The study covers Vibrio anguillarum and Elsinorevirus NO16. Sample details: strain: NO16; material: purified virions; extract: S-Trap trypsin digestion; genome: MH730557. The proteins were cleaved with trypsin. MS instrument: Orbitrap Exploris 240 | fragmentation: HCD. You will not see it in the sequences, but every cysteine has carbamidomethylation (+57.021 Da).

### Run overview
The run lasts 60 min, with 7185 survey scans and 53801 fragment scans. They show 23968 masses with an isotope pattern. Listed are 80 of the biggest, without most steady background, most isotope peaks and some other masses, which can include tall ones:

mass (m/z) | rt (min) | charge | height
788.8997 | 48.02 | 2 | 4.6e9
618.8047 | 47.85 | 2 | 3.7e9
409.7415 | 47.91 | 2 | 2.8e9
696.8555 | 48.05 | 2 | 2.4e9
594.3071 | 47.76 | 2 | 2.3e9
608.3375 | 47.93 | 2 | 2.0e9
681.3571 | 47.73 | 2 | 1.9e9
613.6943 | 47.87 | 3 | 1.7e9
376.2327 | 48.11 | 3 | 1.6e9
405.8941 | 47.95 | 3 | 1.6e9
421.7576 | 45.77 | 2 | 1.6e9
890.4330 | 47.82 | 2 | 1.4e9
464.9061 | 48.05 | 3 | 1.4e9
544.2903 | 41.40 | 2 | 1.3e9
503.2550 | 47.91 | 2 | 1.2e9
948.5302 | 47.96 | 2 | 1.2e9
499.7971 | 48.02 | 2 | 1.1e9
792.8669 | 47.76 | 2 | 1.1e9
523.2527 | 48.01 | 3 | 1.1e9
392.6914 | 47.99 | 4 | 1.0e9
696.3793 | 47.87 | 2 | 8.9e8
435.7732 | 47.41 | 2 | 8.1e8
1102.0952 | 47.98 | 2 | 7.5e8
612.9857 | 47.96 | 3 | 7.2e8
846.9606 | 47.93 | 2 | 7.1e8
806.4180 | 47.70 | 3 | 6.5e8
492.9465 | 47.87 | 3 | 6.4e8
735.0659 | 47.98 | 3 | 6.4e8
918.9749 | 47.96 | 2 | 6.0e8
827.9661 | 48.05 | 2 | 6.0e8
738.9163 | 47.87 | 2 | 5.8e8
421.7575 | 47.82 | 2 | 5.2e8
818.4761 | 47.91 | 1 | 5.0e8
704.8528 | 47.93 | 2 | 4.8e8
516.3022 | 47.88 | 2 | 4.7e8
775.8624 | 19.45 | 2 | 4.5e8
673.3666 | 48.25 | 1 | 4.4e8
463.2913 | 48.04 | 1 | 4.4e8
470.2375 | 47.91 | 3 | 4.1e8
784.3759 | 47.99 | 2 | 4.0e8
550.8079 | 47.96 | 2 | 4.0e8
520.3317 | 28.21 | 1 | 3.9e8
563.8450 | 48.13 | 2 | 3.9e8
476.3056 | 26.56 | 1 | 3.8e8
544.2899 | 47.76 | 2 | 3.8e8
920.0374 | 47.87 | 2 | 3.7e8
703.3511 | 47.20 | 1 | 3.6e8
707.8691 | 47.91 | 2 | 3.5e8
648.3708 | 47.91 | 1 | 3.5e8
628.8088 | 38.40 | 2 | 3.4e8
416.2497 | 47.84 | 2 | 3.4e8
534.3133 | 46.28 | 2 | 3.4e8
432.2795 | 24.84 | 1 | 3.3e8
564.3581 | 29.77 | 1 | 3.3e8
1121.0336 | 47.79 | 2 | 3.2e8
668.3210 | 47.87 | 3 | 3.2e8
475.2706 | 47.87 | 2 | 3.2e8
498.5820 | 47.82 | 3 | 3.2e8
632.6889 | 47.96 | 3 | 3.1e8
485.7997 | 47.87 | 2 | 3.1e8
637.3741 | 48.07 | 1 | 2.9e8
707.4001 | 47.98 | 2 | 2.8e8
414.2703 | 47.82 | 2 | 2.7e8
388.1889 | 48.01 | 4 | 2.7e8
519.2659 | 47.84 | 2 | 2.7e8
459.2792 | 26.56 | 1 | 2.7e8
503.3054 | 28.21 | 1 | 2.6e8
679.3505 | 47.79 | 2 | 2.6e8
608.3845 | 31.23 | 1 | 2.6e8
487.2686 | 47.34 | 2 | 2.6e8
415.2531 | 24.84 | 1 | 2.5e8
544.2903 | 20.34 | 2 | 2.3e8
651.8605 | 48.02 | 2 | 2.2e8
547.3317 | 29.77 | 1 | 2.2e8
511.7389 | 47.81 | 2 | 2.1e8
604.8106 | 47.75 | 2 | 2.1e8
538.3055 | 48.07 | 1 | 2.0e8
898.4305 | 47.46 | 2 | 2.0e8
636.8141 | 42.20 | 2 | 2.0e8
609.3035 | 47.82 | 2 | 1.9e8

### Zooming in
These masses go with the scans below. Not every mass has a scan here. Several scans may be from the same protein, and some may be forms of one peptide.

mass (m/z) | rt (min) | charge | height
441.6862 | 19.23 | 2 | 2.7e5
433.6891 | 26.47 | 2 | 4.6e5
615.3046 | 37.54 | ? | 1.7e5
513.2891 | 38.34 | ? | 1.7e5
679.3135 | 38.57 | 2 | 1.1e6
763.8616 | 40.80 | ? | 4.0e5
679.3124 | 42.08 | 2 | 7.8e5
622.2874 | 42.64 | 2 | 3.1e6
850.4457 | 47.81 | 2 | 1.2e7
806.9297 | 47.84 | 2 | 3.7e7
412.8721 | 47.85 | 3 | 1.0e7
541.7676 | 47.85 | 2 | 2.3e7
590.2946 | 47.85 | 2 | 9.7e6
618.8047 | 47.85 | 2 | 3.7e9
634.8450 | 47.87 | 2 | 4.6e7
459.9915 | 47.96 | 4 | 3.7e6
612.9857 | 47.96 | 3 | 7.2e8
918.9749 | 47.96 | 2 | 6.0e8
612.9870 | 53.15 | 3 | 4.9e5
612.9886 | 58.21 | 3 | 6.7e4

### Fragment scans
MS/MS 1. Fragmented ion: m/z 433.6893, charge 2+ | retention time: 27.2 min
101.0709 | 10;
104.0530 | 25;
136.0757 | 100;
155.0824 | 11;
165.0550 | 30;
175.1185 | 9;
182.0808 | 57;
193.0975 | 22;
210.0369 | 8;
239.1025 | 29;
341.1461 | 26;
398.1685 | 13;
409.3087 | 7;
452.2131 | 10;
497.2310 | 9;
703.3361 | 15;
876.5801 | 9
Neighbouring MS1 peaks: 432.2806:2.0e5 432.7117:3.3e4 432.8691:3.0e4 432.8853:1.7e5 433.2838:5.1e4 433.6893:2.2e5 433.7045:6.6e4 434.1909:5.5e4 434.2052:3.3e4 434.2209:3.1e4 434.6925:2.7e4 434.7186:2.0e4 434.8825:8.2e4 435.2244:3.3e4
Peptide: GPQDVMGY 0.99
Source protein: Viral coat protein P2 N-terminal domain-containing protein (EAY07_15855, A0AAW4ARE3)
Peak identities:
101.0709: imm Q
104.0530: imm M
136.0757: imm Y
155.0824: b2
182.0808: y1
239.1025: y2
341.1461: internal PQD
398.1685: b4
497.2310: b5

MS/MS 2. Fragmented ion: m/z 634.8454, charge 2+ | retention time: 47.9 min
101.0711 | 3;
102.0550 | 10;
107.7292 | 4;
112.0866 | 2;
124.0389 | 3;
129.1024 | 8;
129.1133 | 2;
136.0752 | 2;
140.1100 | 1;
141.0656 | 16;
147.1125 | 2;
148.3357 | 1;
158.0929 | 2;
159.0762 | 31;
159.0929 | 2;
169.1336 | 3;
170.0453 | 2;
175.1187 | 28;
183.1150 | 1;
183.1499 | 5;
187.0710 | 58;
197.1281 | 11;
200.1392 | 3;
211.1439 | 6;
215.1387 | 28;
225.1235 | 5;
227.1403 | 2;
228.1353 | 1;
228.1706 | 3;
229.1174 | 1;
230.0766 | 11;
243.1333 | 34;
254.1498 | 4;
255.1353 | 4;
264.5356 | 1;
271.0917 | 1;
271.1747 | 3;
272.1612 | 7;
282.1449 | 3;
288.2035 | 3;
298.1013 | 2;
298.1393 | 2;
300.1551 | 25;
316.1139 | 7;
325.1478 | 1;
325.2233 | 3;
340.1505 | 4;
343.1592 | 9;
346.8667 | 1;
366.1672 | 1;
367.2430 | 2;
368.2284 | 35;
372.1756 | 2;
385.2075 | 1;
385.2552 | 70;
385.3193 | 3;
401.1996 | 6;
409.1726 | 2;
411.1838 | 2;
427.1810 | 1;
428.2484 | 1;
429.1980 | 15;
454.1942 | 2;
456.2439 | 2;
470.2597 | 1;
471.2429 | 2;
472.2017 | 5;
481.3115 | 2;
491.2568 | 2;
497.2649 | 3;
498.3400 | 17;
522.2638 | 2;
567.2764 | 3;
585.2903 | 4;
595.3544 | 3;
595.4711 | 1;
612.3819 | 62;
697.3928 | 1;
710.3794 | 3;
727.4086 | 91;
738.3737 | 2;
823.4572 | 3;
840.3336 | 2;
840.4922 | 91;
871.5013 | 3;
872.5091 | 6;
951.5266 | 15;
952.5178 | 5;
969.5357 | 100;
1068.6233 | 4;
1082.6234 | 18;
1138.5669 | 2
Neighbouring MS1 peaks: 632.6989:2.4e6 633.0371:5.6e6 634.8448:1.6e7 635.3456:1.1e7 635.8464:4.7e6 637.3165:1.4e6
Peptide: GEIEIDNIPLR 0.99
Source protein: Viral coat protein P2 N-terminal domain-containing protein (EAY07_15855, A0AAW4ARE3)
Peak identities:
102.0550: imm E
112.0866: imm R-NH3
129.1133: imm R
158.0929: y1-NH3
159.0762: a2
175.1187: y1
183.1499: internal IP-CO
187.0710: b2
200.1392: internal NI-CO
211.1439: internal IP
215.1387: internal EI-CO
225.1235: internal EI-H2O
228.1353: internal NI
229.1174: internal ID
230.0766: internal DN
243.1333: internal EI
271.1747: y2-NH3
272.1612: a3
282.1449: b3-H2O
288.2035: y2
300.1551: b3
343.1592: internal IDN
367.2430: y3-H2O
368.2284: y3-NH3
372.1756: internal EIE
385.2552: y3
401.1996: a4
411.1838: b4-H2O
429.1980: b4
456.2439: internal IDNI
471.2429: internal IEID
472.2017: internal EIDN
481.3115: y4-NH3
498.3400: y4
595.3544: y5-NH3
612.3819: y5
710.3794: y6-NH3
727.4086: y6
840.4922: y7
951.5266: y8-H2O
952.5178: y8-NH3
969.5357: y8
1082.6234: y9

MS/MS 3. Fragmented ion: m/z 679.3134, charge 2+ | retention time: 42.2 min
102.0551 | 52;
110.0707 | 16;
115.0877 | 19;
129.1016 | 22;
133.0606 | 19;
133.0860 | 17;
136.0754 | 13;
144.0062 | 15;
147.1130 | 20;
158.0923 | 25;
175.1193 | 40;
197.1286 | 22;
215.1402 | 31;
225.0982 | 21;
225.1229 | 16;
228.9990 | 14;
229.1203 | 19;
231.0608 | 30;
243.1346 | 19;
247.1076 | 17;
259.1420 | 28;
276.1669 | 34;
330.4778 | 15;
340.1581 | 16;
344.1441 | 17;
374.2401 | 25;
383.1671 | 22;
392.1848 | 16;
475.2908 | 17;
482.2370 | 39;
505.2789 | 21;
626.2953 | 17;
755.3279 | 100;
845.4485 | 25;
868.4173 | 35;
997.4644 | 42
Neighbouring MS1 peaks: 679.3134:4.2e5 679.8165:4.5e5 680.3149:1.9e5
Peptide: HSSAVSGEIEIDN 0.99
Source protein: Viral coat protein P2 N-terminal domain-containing protein (EAY07_15855, A0AAW4ARE3)
Peak identities:
102.0551: imm E
110.0707: imm H
133.0606: y1
225.0982: b2
231.0608: y2-NH3
344.1441: y3-NH3
383.1671: b4
482.2370: b5
626.2953: b7
755.3279: b8
868.4173: b9
997.4644: b10

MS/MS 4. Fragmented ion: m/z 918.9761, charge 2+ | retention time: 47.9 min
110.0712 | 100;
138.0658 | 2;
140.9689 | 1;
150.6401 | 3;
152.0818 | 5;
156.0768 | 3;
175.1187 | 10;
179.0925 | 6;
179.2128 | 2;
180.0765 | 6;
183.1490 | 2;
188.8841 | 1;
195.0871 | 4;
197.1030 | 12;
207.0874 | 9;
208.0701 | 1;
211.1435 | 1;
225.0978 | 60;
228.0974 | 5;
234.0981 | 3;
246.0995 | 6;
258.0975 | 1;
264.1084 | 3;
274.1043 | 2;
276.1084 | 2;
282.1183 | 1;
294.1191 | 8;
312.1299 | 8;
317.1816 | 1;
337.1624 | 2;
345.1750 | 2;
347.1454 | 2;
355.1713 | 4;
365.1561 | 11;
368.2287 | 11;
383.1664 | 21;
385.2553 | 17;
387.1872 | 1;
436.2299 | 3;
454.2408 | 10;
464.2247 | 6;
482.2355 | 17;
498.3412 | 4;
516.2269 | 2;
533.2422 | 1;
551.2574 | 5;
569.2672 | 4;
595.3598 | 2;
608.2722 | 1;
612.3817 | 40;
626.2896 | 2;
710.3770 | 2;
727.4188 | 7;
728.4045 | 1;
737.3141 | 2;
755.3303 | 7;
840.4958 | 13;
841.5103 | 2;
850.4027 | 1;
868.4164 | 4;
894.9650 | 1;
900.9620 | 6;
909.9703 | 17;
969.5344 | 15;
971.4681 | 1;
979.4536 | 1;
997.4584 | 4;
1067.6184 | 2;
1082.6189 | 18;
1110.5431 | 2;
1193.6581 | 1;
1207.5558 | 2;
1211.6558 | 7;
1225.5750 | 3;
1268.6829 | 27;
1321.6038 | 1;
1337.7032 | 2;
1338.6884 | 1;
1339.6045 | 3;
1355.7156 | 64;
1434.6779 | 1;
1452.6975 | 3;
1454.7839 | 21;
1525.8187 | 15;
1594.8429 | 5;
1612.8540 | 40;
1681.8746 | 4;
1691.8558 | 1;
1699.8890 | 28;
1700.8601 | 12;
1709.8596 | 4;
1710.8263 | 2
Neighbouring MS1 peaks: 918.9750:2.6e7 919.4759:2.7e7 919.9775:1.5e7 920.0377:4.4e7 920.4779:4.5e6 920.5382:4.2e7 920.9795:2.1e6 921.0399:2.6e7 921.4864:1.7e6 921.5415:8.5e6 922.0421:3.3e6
Against scan 3, this peptide measures about 479.33 Da heavier. The peaks in common include scan 3's b2, b4, b5, b7, b8, b9 and b10. Shifted by that mass: that scan's y1 to 612.3817 (y5 here).
Peptide: HSSAVSGEIEIDNIPLR 0.99
Source protein: Viral coat protein P2 N-terminal domain-containing protein (EAY07_15855, A0AAW4ARE3)
Peak identities:
110.0712: imm H
175.1187: y1
183.1490: internal IP-CO
197.1030: a2
207.0874: b2-H2O
211.1435: internal IP
225.0978: b2
274.1043: internal SGE
294.1191: b3-H2O
312.1299: b3
345.1750: internal SSAV
355.1713: a4
365.1561: b4-H2O
368.2287: y3-NH3
383.1664: b4
385.2553: y3
387.1872: internal SGEI
454.2408: a5
464.2247: b5-H2O
482.2355: b5
498.3412: y4
551.2574: b6-H2O
569.2672: b6
595.3598: y5-NH3
608.2722: b7-H2O
612.3817: y5
626.2896: b7
710.3770: y6-NH3
737.3141: b8-H2O
755.3303: b8
840.4958: y7
850.4027: b9-H2O
868.4164: b9
909.9703: precursor-H2O 2+
969.5344: y8
979.4536: b10-H2O
997.4584: b10
1082.6189: y9
1110.5431: b11
1193.6581: y10-H2O
1207.5558: b12-H2O
1211.6558: y10
1225.5750: b12
1268.6829: y11
1321.6038: b13-H2O
1337.7032: y12-H2O
1338.6884: y12-NH3
1339.6045: b13
1355.7156: y12
1434.6779: b14-H2O
1452.6975: b14
1454.7839: y13
1525.8187: y14
1594.8429: y15-H2O
1612.8540: y15
1681.8746: y16-H2O
1699.8890: y16

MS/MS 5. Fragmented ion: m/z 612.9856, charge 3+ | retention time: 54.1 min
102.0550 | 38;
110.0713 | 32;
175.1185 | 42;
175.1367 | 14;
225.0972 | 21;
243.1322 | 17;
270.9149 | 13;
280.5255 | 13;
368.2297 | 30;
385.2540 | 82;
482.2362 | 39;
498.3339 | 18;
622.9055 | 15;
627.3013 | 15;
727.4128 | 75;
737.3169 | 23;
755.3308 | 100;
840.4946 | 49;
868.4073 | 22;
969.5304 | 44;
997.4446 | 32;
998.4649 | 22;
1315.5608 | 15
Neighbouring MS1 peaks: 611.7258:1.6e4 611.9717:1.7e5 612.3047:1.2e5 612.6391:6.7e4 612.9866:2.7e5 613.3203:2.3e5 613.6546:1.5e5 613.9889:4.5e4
Same neutral mass as scan 4, in a different charge state, but 6 min later. The peaks in common include that scan's b8, b9, b10, y1, y3, y4, y7 and y8.
Peptide: HSSAVSGEIEIDNIPLR 0.99
Source protein: Viral coat protein P2 N-terminal domain-containing protein (EAY07_15855, A0AAW4ARE3)
Peak identities:
102.0550: imm E
110.0713: imm H
175.1185: y1
225.0972: b2
243.1322: internal EI
368.2297: y3-NH3
385.2540: y3
482.2362: b5
498.3339: y4
727.4128: y6
737.3169: b8-H2O
755.3308: b8
840.4946: y7
868.4073: b9
969.5304: y8
997.4446: b10

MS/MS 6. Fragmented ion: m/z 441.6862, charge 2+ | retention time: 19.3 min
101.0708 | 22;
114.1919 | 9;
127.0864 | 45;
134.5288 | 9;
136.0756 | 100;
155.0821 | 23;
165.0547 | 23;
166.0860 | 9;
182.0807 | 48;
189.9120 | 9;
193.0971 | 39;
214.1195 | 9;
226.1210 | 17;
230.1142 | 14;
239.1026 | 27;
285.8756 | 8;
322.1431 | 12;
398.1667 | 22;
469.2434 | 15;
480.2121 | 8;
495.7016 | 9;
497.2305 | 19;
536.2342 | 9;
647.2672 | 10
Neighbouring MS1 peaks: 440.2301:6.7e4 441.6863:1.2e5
Against scan 1, the neutral mass is about 15.99 Da heavier. Recurring here: scan 1's b2, b4, b5, y1 and y2.
Peptide: GPQDVM(ox)GY 0.99
Source protein: Viral coat protein P2 N-terminal domain-containing protein (EAY07_15855, A0AAW4ARE3)
Peak identities:
101.0708: imm Q
127.0864: a2
136.0756: imm Y
155.0821: b2
182.0807: y1
239.1026: y2
398.1667: b4
469.2434: a5
480.2121: b5-NH3
497.2305: b5
536.2342: y5-CH4SO

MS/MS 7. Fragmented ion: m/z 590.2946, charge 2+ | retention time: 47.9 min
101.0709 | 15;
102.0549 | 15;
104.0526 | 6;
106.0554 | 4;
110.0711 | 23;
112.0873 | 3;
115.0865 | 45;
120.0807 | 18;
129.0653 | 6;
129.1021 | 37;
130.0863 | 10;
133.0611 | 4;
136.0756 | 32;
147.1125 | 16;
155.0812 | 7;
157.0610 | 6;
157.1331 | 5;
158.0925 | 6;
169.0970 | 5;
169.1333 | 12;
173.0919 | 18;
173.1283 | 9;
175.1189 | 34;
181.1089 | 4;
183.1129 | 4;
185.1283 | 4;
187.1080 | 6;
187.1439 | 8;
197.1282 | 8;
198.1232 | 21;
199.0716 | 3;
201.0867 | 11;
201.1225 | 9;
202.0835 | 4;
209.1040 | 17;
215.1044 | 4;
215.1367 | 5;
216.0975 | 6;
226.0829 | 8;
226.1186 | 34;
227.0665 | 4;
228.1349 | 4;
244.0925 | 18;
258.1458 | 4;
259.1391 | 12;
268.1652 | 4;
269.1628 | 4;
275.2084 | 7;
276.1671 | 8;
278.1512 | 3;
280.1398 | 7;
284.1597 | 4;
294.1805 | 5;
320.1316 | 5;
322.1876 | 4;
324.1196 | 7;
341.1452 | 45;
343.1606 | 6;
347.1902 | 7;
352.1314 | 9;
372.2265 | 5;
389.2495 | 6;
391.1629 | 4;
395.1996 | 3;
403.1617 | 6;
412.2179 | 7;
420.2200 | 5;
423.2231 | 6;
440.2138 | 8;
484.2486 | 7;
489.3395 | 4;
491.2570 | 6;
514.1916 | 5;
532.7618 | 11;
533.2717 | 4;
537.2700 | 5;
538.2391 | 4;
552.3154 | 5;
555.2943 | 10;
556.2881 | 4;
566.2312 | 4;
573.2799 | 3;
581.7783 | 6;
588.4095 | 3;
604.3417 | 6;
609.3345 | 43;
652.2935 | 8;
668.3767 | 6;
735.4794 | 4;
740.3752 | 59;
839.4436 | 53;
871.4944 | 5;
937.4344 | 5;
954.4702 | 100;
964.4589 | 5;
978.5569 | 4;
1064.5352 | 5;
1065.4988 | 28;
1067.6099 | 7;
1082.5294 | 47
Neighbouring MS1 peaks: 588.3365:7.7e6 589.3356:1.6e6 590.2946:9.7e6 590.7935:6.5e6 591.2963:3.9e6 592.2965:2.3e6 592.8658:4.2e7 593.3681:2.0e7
Peptide: PQDVMGYITR 0.99
Source protein: Viral coat protein P2 N-terminal domain-containing protein (EAY07_15855, A0AAW4ARE3)
Peak identities:
101.0709: imm Q
104.0526: imm M
112.0873: imm R-NH3
136.0756: imm Y
158.0925: y1-NH3
175.1189: y1
187.1080: internal DV-CO
187.1439: internal IT-CO
197.1282: internal IT-H2O
198.1232: a2
215.1044: internal DV
215.1367: internal IT
216.0975: internal QD-CO
226.1186: b2
244.0925: internal QD
259.1391: y2-NH3
276.1671: y2
324.1196: b3-NH3
341.1452: b3
343.1606: internal QDV
352.1314: internal MGY
372.2265: y3-NH3
389.2495: y3
403.1617: internal DVMG
412.2179: a4
440.2138: b4
532.7618: y9-H2O 2+
552.3154: y4
581.7783: precursor-NH3 2+
609.3345: y5
740.3752: y6
839.4436: y7
954.4702: y8
1065.4988: y9-NH3
1082.5294: y9

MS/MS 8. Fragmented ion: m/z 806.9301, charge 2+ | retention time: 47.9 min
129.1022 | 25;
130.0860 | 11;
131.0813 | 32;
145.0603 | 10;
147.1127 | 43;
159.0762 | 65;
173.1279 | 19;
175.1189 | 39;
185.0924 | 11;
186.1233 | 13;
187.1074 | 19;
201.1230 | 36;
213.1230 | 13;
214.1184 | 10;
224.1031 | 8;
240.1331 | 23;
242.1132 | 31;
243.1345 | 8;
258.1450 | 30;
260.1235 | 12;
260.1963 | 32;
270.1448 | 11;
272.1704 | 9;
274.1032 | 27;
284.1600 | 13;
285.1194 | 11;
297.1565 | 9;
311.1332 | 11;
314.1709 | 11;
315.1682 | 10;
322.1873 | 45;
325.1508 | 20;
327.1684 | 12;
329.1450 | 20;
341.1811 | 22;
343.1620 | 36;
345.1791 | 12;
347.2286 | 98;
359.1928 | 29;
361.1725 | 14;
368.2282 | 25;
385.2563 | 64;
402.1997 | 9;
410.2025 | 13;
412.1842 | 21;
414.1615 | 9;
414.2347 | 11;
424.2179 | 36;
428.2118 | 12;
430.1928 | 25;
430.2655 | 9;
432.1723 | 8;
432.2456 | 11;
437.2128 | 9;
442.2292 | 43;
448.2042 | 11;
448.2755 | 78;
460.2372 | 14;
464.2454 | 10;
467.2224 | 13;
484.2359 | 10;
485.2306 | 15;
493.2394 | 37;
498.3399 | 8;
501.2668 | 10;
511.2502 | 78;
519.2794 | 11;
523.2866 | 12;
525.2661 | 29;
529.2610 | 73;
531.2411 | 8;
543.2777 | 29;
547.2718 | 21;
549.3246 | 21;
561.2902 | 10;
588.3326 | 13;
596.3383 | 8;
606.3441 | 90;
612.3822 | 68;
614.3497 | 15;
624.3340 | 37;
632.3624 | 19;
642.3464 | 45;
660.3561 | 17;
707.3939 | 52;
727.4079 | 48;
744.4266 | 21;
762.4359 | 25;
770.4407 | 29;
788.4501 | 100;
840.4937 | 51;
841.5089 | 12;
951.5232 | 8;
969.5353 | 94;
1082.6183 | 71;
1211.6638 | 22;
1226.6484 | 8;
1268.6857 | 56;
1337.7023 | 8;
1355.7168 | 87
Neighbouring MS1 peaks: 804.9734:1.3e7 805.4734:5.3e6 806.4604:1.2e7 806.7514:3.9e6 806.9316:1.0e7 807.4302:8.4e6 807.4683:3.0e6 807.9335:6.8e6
Against scan 5, this peptide measures about 224.09 Da lighter. The peaks in common include scan 5's y1, y3, y4, y6, y7 and y8. Moved by the same mass: scan 5's b5 to 258.1450 (b3 here), b8 to 531.2411 (b6 here).
Peptide: SAVSGEIEIDNIPLR 0.99
Source protein: Viral coat protein P2 N-terminal domain-containing protein (EAY07_15855, A0AAW4ARE3)
Peak identities:
131.0813: a2
159.0762: b2
175.1189: y1
240.1331: b3-H2O
258.1450: b3
274.1032: internal SGE
315.1682: internal AVSG
327.1684: b4-H2O
343.1620: internal IDN
345.1791: b4
368.2282: y3-NH3
385.2563: y3
402.1997: b5
498.3399: y4
531.2411: b6
612.3822: y5
727.4079: y6
840.4937: y7
951.5232: y8-H2O
969.5353: y8
1082.6183: y9
1211.6638: y10
1268.6857: y11
1337.7023: y12-H2O
1355.7168: y12

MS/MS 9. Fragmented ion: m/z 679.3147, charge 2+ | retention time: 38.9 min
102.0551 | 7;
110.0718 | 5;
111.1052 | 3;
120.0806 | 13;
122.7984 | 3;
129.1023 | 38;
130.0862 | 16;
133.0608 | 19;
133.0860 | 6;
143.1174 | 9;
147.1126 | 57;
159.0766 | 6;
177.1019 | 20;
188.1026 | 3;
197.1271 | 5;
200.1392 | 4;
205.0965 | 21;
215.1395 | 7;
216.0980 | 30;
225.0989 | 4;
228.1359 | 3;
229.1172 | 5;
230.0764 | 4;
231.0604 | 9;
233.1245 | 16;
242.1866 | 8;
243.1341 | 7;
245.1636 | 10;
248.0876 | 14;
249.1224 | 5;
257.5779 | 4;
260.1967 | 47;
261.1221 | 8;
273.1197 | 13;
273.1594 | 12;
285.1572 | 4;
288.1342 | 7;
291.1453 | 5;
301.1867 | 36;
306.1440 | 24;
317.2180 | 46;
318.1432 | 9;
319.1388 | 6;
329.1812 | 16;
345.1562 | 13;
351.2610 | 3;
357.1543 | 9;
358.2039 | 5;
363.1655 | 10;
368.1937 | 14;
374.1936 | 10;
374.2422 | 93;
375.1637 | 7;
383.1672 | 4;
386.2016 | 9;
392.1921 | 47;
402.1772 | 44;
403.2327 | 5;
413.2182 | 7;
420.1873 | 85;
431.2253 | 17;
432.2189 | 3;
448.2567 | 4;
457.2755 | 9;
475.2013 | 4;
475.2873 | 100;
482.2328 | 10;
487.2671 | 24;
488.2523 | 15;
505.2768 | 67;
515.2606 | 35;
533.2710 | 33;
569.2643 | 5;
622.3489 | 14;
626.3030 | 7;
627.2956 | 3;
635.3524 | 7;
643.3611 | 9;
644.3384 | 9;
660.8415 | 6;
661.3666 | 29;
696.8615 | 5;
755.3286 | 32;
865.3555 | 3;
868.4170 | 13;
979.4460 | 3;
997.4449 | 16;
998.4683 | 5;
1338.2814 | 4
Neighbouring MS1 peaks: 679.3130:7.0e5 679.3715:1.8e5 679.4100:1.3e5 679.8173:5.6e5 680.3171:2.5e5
The same precursor as scan 3, but 3 min earlier. Shared peaks include scan 3's b2, b4, b5, b8, b9, b10 and y1.
Peptide: HSSAVSGEIEIDN 0.90
Source protein: Viral coat protein P2 N-terminal domain-containing protein (EAY07_15855, A0AAW4ARE3)
Peak identities:
102.0551: imm E
110.0718: imm H
133.0608: y1
225.0989: b2
230.0764: y2-H2O
231.0604: y2-NH3
248.0876: y2
383.1672: b4
482.2328: b5
569.2643: b6
755.3286: b8
868.4170: b9
979.4460: b10-H2O
997.4449: b10

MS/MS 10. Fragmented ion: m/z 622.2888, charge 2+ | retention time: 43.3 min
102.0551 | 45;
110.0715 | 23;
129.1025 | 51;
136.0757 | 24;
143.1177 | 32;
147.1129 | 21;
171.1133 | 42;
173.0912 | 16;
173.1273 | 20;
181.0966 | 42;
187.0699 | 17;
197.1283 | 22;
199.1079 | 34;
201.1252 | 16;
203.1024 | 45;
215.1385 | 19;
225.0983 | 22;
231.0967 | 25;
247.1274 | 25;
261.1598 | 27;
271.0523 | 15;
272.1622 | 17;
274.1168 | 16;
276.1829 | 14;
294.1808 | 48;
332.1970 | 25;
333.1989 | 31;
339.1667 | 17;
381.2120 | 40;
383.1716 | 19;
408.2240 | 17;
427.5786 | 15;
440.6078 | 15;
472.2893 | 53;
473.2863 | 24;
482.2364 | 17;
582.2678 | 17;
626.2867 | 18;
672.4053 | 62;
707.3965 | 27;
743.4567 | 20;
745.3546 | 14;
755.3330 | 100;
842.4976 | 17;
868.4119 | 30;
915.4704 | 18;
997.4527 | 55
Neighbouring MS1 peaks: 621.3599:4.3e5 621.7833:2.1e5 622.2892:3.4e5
Against scan 3, the neutral mass is about 114.05 Da lighter. Recurring here: that scan's b2, b4, b5, b7, b8, b9 and b10.
Peptide: HSSAVSGEIEID 0.90
Source protein: Viral coat protein P2 N-terminal domain-containing protein (EAY07_15855, A0AAW4ARE3)
Peak identities:
102.0551: imm E
110.0715: imm H
225.0983: b2
247.1274: y2
383.1716: b4
482.2364: b5
626.2867: b7
755.3330: b8
868.4119: b9
997.4527: b10

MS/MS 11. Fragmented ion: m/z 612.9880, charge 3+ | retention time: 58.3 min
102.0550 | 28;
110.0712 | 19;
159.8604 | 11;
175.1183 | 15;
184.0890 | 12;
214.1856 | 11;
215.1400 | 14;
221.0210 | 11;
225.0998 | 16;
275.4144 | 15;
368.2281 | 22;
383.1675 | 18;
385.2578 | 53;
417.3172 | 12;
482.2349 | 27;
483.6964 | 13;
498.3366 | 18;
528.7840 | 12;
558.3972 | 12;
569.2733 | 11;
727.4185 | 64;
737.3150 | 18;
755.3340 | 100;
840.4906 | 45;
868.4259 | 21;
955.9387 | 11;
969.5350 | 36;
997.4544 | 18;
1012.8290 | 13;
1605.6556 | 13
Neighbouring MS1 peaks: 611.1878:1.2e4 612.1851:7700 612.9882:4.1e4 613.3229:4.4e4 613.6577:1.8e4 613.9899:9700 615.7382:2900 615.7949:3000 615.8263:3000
Same neutral mass as scan 4, in a different charge state, but 10 min later. Shared peaks include that scan's b8, b9, b10, y1, y3, y4, y7 and y8.
Peptide: HSSAVSGEIEIDNIPLR 0.99
Source protein: Viral coat protein P2 N-terminal domain-containing protein (EAY07_15855, A0AAW4ARE3)
Peak identities:
102.0550: imm E
110.0712: imm H
175.1183: y1
225.0998: b2
368.2281: y3-NH3
383.1675: b4
385.2578: y3
482.2349: b5
498.3366: y4
569.2733: b6
727.4185: y6
737.3150: b8-H2O
755.3340: b8
840.4906: y7
868.4259: b9
969.5350: y8
997.4544: b10

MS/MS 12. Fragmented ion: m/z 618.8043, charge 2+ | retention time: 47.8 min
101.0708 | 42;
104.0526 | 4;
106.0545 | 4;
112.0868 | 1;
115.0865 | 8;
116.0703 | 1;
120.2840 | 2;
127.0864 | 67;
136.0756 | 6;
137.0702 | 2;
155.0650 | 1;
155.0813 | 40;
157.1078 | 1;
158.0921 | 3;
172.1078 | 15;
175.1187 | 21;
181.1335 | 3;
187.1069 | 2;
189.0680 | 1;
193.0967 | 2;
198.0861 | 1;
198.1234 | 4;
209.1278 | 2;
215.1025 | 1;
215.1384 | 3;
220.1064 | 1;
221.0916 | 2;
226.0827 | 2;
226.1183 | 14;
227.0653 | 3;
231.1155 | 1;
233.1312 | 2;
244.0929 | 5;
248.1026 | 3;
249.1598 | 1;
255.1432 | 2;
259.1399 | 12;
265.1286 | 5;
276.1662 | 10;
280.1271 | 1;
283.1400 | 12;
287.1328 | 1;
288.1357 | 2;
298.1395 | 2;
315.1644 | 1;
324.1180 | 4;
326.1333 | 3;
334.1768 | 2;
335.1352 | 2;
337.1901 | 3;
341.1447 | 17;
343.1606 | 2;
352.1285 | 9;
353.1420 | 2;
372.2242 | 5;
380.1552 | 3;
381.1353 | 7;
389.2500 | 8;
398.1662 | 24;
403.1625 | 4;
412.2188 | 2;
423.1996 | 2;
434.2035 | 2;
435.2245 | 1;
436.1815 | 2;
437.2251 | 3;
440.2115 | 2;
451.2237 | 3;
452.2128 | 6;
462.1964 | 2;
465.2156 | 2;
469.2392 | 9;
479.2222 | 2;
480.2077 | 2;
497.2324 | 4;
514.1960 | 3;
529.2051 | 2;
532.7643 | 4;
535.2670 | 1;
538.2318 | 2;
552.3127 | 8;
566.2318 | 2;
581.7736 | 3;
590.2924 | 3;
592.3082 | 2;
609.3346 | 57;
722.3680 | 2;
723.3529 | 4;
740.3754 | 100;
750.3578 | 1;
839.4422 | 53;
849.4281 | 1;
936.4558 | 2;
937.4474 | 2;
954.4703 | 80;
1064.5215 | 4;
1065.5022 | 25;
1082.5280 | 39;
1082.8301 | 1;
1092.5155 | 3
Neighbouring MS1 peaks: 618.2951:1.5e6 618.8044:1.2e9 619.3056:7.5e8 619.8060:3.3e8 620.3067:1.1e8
Relative to scan 7, this peptide measures about 57.02 Da heavier. The two peak together, so the shorter may have broken off the longer in the ion source. Shared peaks include that scan's y2, y3, y4, y5, y6, y7, y8 and y9. Moved by the same mass: scan 7's b2 to 283.1400 (b3 here), b3 to 398.1662 (b4 here), b4 to 497.2324 (b5 here).
Peptide: GPQDVMGYITR 0.99
Source protein: Viral coat protein P2 N-terminal domain-containing protein (EAY07_15855, A0AAW4ARE3)
Peak identities:
101.0708: imm Q
104.0526: imm M
112.0868: imm R-NH3
127.0864: a2
136.0756: imm Y
137.0702: b2-H2O
155.0813: b2
157.1078: y1-H2O
158.0921: y1-NH3
175.1187: y1
187.1069: internal DV-CO
189.0680: internal MG
193.0967: internal GY-CO
198.1234: internal PQ-CO
215.1025: internal DV
215.1384: internal IT
221.0916: internal GY
226.1183: internal PQ
231.1155: internal VM
244.0929: internal QD
255.1432: a3
259.1399: y2-NH3
265.1286: b3-H2O
276.1662: y2
283.1400: b3
288.1357: internal VMG
334.1768: internal GYI
341.1447: internal PQD
343.1606: internal QDV
372.2242: y3-NH3
380.1552: b4-H2O
381.1353: b4-NH3
389.2500: y3
398.1662: b4
403.1625: internal DVMG
435.2245: internal GYIT
440.2115: internal PQDV
465.2156: internal MGYI
469.2392: a5
479.2222: b5-H2O
480.2077: b5-NH3
497.2324: b5
532.7643: y9-H2O 2+
552.3127: y4
590.2924: y10 2+
592.3082: y5-NH3
609.3346: y5
722.3680: y6-H2O
723.3529: y6-NH3
740.3754: y6
839.4422: y7
936.4558: y8-H2O
937.4474: y8-NH3
954.4703: y8
1064.5215: y9-H2O
1065.5022: y9-NH3
1082.5280: y9

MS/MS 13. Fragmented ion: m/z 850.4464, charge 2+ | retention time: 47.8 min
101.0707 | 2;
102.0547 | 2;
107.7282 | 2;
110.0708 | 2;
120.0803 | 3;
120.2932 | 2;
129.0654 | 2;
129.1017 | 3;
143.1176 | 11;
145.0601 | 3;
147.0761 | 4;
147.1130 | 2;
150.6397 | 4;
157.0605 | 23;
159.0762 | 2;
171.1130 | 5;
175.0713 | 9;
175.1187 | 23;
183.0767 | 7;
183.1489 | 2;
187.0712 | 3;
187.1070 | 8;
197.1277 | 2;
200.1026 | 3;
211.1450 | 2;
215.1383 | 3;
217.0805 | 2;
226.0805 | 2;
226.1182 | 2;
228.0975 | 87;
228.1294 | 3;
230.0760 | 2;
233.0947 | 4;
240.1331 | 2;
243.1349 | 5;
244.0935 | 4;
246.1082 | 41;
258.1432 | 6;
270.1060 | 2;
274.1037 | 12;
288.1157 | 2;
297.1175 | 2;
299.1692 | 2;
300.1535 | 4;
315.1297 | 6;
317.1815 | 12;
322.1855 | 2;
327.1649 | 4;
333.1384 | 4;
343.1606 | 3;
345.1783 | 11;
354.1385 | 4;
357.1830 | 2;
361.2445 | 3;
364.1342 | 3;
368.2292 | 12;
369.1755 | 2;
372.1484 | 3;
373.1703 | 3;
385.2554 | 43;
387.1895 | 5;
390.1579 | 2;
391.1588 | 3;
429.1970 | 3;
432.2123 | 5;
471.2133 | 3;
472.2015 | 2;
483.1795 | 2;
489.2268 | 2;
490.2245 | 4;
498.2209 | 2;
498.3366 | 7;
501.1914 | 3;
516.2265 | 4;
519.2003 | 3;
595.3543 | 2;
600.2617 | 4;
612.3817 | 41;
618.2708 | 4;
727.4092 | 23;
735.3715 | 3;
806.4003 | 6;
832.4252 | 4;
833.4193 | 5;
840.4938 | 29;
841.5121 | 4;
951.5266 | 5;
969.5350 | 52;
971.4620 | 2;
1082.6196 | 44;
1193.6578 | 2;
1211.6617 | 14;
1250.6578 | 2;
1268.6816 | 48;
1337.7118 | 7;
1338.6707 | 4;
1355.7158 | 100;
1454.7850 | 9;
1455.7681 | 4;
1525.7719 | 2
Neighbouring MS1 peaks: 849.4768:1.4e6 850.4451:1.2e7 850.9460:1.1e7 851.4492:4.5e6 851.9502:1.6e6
Relative to scan 8, the neutral mass is about 87.03 Da heavier. The two peak together, so the shorter may have broken off the longer in the ion source. Shared peaks include that scan's y5, y6, y7, y8, y9, y10, y11 and y12. Moved by the same mass: scan 8's b2 to 246.1082 (b3 here), b3 to 345.1783 (b4 here), b4 to 432.2123 (b5 here), b5 to 489.2268 (b6 here), b6 to 618.2708 (b7 here).
Peptide: SSAVSGEIEIDNIPLR 0.99
Source protein: Viral coat protein P2 N-terminal domain-containing protein (EAY07_15855, A0AAW4ARE3)
Peak identities:
102.0547: imm E
143.1176: internal AV-CO
145.0601: internal SG
147.0761: a2
157.0605: b2-H2O
159.0762: internal SA
171.1130: internal AV
175.0713: b2
175.1187: y1
183.1489: internal IP-CO
187.0712: internal GE
187.1070: internal VS
211.1450: internal IP
215.1383: internal EI-CO
228.0975: b3-H2O
230.0760: internal DN
240.1331: internal SAV-H2O
243.1349: internal EI
246.1082: b3
258.1432: internal SAV
274.1037: internal SGE
300.1535: internal GEI
317.1815: a4
327.1649: b4-H2O
343.1606: internal IDN
345.1783: b4
368.2292: y3-NH3
373.1703: internal VSGE
385.2554: y3
387.1895: internal SGEI
429.1970: internal GEIE
432.2123: b5
472.2015: internal EIDN
489.2268: b6
498.3366: y4
595.3543: y5-NH3
600.2617: b7-H2O
612.3817: y5
618.2708: b7
727.4092: y6
840.4938: y7
951.5266: y8-H2O
969.5350: y8
1082.6196: y9
1193.6578: y10-H2O
1211.6617: y10
1268.6816: y11
1337.7118: y12-H2O
1355.7158: y12
1454.7850: y13
1525.7719: b15

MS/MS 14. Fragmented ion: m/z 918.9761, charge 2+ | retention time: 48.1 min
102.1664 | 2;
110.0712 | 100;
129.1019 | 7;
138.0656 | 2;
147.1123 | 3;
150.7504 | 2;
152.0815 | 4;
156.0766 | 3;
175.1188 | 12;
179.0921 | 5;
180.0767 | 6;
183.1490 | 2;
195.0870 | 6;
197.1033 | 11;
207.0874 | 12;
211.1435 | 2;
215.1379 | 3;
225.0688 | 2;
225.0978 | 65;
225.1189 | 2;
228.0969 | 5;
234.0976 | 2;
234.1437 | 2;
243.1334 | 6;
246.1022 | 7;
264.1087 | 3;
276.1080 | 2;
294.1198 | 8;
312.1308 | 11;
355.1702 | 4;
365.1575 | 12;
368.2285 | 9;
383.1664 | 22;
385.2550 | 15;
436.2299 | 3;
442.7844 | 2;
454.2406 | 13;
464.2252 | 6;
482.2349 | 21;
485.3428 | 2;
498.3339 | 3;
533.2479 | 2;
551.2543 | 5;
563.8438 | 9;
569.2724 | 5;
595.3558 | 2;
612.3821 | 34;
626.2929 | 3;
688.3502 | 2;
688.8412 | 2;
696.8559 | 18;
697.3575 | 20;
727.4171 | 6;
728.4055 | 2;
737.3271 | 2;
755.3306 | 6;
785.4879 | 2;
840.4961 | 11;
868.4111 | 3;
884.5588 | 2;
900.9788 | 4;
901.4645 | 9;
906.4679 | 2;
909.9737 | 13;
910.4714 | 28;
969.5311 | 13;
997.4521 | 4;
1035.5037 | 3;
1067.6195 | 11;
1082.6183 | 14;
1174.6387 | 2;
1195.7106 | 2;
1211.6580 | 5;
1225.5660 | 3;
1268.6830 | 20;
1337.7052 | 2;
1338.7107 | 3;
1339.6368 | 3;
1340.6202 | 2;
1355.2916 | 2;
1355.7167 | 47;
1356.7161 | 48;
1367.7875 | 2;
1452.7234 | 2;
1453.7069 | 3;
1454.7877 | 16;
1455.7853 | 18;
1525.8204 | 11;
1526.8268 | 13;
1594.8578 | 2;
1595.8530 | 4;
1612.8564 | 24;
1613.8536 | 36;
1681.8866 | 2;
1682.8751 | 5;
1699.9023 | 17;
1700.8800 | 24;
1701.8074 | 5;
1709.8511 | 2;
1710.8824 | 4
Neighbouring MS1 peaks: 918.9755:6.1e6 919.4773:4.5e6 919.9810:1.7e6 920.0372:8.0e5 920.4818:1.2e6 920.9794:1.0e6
Same precursor as scan 4 and at about the same time. The peaks in common include that scan's y9, y10, y11, y12, y13, y14, y15 and y16.
Peptide: HSSAVSGEIEIDNIPLR 0.99
Source protein: Viral coat protein P2 N-terminal domain-containing protein (EAY07_15855, A0AAW4ARE3)
Peak identities:
110.0712: imm H
175.1188: y1
183.1490: internal IP-CO
197.1033: a2
207.0874: b2-H2O
211.1435: internal IP
215.1379: internal EI-CO
225.0978: b2
243.1334: internal EI
294.1198: b3-H2O
312.1308: b3
355.1702: a4
365.1575: b4-H2O
368.2285: y3-NH3
383.1664: b4
385.2550: y3
454.2406: a5
464.2252: b5-H2O
482.2349: b5
498.3339: y4
551.2543: b6-H2O
569.2724: b6
595.3558: y5-NH3
612.3821: y5
626.2929: b7
727.4171: y6
737.3271: b8-H2O
755.3306: b8
840.4961: y7
868.4111: b9
909.9737: precursor-H2O 2+
910.4714: precursor-NH3 2+
969.5311: y8
997.4521: b10
1082.6183: y9
1211.6580: y10
1225.5660: b12
1268.6830: y11
1337.7052: y12-H2O
1338.7107: y12-NH3
1355.7167: y12
1356.7161: y12 iso1
1454.7877: y13
1455.7853: y13 iso1
1525.8204: y14
1526.8268: y14 iso1
1594.8578: y15-H2O
1595.8530: y15-NH3
1612.8564: y15
1613.8536: y15 iso1
1681.8866: y16-H2O
1682.8751: y16-NH3
1699.9023: y16

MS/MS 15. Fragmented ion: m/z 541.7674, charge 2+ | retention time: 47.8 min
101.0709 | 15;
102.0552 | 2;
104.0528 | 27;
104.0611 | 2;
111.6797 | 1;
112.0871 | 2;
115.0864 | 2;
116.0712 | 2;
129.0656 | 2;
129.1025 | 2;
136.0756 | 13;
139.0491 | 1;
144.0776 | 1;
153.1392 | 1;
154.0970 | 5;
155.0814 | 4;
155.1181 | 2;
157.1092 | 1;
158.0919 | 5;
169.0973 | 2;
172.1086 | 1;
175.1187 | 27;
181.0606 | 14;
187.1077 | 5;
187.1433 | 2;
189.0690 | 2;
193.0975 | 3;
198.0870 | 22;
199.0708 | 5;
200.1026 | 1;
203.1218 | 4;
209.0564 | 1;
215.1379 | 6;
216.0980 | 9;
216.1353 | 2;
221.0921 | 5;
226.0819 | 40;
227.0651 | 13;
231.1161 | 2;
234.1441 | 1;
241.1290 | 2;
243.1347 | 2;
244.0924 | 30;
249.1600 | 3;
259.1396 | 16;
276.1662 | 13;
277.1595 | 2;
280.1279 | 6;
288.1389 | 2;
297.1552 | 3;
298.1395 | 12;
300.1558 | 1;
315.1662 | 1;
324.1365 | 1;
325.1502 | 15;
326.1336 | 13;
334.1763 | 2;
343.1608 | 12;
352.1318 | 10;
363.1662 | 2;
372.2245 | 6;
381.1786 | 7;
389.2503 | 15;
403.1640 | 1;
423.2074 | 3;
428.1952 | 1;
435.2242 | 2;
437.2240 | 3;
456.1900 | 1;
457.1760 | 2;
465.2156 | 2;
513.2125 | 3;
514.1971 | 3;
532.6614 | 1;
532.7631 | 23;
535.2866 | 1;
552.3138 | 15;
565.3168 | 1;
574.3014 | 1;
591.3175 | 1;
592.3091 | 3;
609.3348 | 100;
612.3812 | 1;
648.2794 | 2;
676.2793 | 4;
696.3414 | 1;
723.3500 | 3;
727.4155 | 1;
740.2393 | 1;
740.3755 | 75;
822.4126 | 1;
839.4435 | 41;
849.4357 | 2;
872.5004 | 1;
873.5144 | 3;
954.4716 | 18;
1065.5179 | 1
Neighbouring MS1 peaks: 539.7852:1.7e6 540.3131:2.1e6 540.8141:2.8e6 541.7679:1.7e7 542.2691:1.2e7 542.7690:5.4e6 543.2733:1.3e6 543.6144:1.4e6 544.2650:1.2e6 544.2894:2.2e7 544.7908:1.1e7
Against scan 7, this peptide measures about 97.05 Da lighter. The two peak together, so the shorter may have broken off the longer in the ion source. The peaks in common include scan 7's y1, y2, y3, y4, y5, y6, y7 and y8. Shifted by that mass: that scan's b3 to 244.0924 (b2 here), b4 to 343.1608 (b3 here).
Peptide: QDVMGYITR 0.99
Source protein: Viral coat protein P2 N-terminal domain-containing protein (EAY07_15855, A0AAW4ARE3)
Peak identities:
101.0709: a1
104.0528: imm M
112.0871: imm R-NH3
136.0756: imm Y
157.1092: y1-H2O
158.0919: y1-NH3
175.1187: y1
187.1433: internal IT-CO
189.0690: internal MG
193.0975: internal GY-CO
203.1218: internal VM-CO
215.1379: internal IT
216.0980: a2
221.0921: internal GY
226.0819: b2-H2O
227.0651: b2-NH3
231.1161: internal VM
244.0924: b2
259.1396: y2-NH3
276.1662: y2
288.1389: internal VMG
315.1662: a3
325.1502: b3-H2O
326.1336: b3-NH3
334.1763: internal GYI
343.1608: b3
352.1318: internal MGY
372.2245: y3-NH3
389.2503: y3
403.1640: internal DVMG
435.2242: internal GYIT
456.1900: b4-H2O
457.1760: b4-NH3
465.2156: internal MGYI
513.2125: b5-H2O
514.1971: b5-NH3
532.7631: precursor-H2O 2+
535.2866: y4-NH3
552.3138: y4
592.3091: y5-NH3
609.3348: y5
676.2793: b6-H2O
723.3500: y6-NH3
740.3755: y6
822.4126: y7-NH3
839.4435: y7
954.4716: y8

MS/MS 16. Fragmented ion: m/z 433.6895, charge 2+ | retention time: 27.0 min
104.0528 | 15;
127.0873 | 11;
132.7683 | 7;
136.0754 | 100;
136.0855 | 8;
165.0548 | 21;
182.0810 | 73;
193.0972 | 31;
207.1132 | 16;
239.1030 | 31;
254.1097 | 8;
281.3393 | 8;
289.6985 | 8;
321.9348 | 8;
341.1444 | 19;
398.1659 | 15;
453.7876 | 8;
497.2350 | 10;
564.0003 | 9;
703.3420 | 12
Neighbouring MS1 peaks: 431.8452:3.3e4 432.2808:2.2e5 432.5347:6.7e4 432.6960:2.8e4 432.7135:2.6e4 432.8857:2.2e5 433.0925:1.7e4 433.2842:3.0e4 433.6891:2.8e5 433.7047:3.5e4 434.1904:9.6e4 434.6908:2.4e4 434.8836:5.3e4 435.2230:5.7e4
The same precursor as scan 1 and at about the same time. The peaks in common include scan 1's b4, b5, y1 and y2.
Peptide: GPQDVMGY 0.99
Source protein: Viral coat protein P2 N-terminal domain-containing protein (EAY07_15855, A0AAW4ARE3)
Peak identities:
104.0528: imm M
127.0873: a2
136.0754: imm Y
182.0810: y1
239.1030: y2
341.1444: internal PQD
398.1659: b4
497.2350: b5

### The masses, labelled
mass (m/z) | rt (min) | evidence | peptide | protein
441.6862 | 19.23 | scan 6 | GPQDVM(ox)GY | Viral coat protein P2 N-terminal domain-containing protein (A0AAW4ARE3)
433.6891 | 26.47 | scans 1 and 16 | GPQDVMGY | Viral coat protein P2 N-terminal domain-containing protein (A0AAW4ARE3)
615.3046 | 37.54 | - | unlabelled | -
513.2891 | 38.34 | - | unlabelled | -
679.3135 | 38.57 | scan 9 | HSSAVSGEIEIDN | Viral coat protein P2 N-terminal domain-containing protein (A0AAW4ARE3)
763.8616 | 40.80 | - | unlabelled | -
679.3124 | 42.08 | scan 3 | HSSAVSGEIEIDN | Viral coat protein P2 N-terminal domain-containing protein (A0AAW4ARE3)
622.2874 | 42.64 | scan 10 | HSSAVSGEIEID | Viral coat protein P2 N-terminal domain-containing protein (A0AAW4ARE3)
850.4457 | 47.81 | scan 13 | SSAVSGEIEIDNIPLR | Viral coat protein P2 N-terminal domain-containing protein (A0AAW4ARE3)
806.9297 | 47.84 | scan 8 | SAVSGEIEIDNIPLR | Viral coat protein P2 N-terminal domain-containing protein (A0AAW4ARE3)
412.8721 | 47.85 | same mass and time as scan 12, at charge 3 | GPQDVMGYITR | Viral coat protein P2 N-terminal domain-containing protein (A0AAW4ARE3)
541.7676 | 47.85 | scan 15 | QDVMGYITR | Viral coat protein P2 N-terminal domain-containing protein (A0AAW4ARE3)
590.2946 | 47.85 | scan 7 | PQDVMGYITR | Viral coat protein P2 N-terminal domain-containing protein (A0AAW4ARE3)
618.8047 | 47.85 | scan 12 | GPQDVMGYITR | Viral coat protein P2 N-terminal domain-containing protein (A0AAW4ARE3)
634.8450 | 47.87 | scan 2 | GEIEIDNIPLR | Viral coat protein P2 N-terminal domain-containing protein (A0AAW4ARE3)
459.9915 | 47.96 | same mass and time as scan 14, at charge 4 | HSSAVSGEIEIDNIPLR | Viral coat protein P2 N-terminal domain-containing protein (A0AAW4ARE3)
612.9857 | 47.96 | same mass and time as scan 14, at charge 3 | HSSAVSGEIEIDNIPLR | Viral coat protein P2 N-terminal domain-containing protein (A0AAW4ARE3)
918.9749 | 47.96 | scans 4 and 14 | HSSAVSGEIEIDNIPLR | Viral coat protein P2 N-terminal domain-containing protein (A0AAW4ARE3)
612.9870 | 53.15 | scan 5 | HSSAVSGEIEIDNIPLR | Viral coat protein P2 N-terminal domain-containing protein (A0AAW4ARE3)
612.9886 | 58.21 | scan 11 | HSSAVSGEIEIDNIPLR | Viral coat protein P2 N-terminal domain-containing protein (A0AAW4ARE3)

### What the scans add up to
- Scans 1, 2, 3, 4, 5, 6, 7, 8, 9, 10, 11, 12, 13, 14, 15 and 16: 10 peptides of Viral coat protein P2 N-terminal domain-containing protein (EAY07_15855, A0AAW4ARE3). These scans cover residues 133-143 and 149-165 of its 265 residues.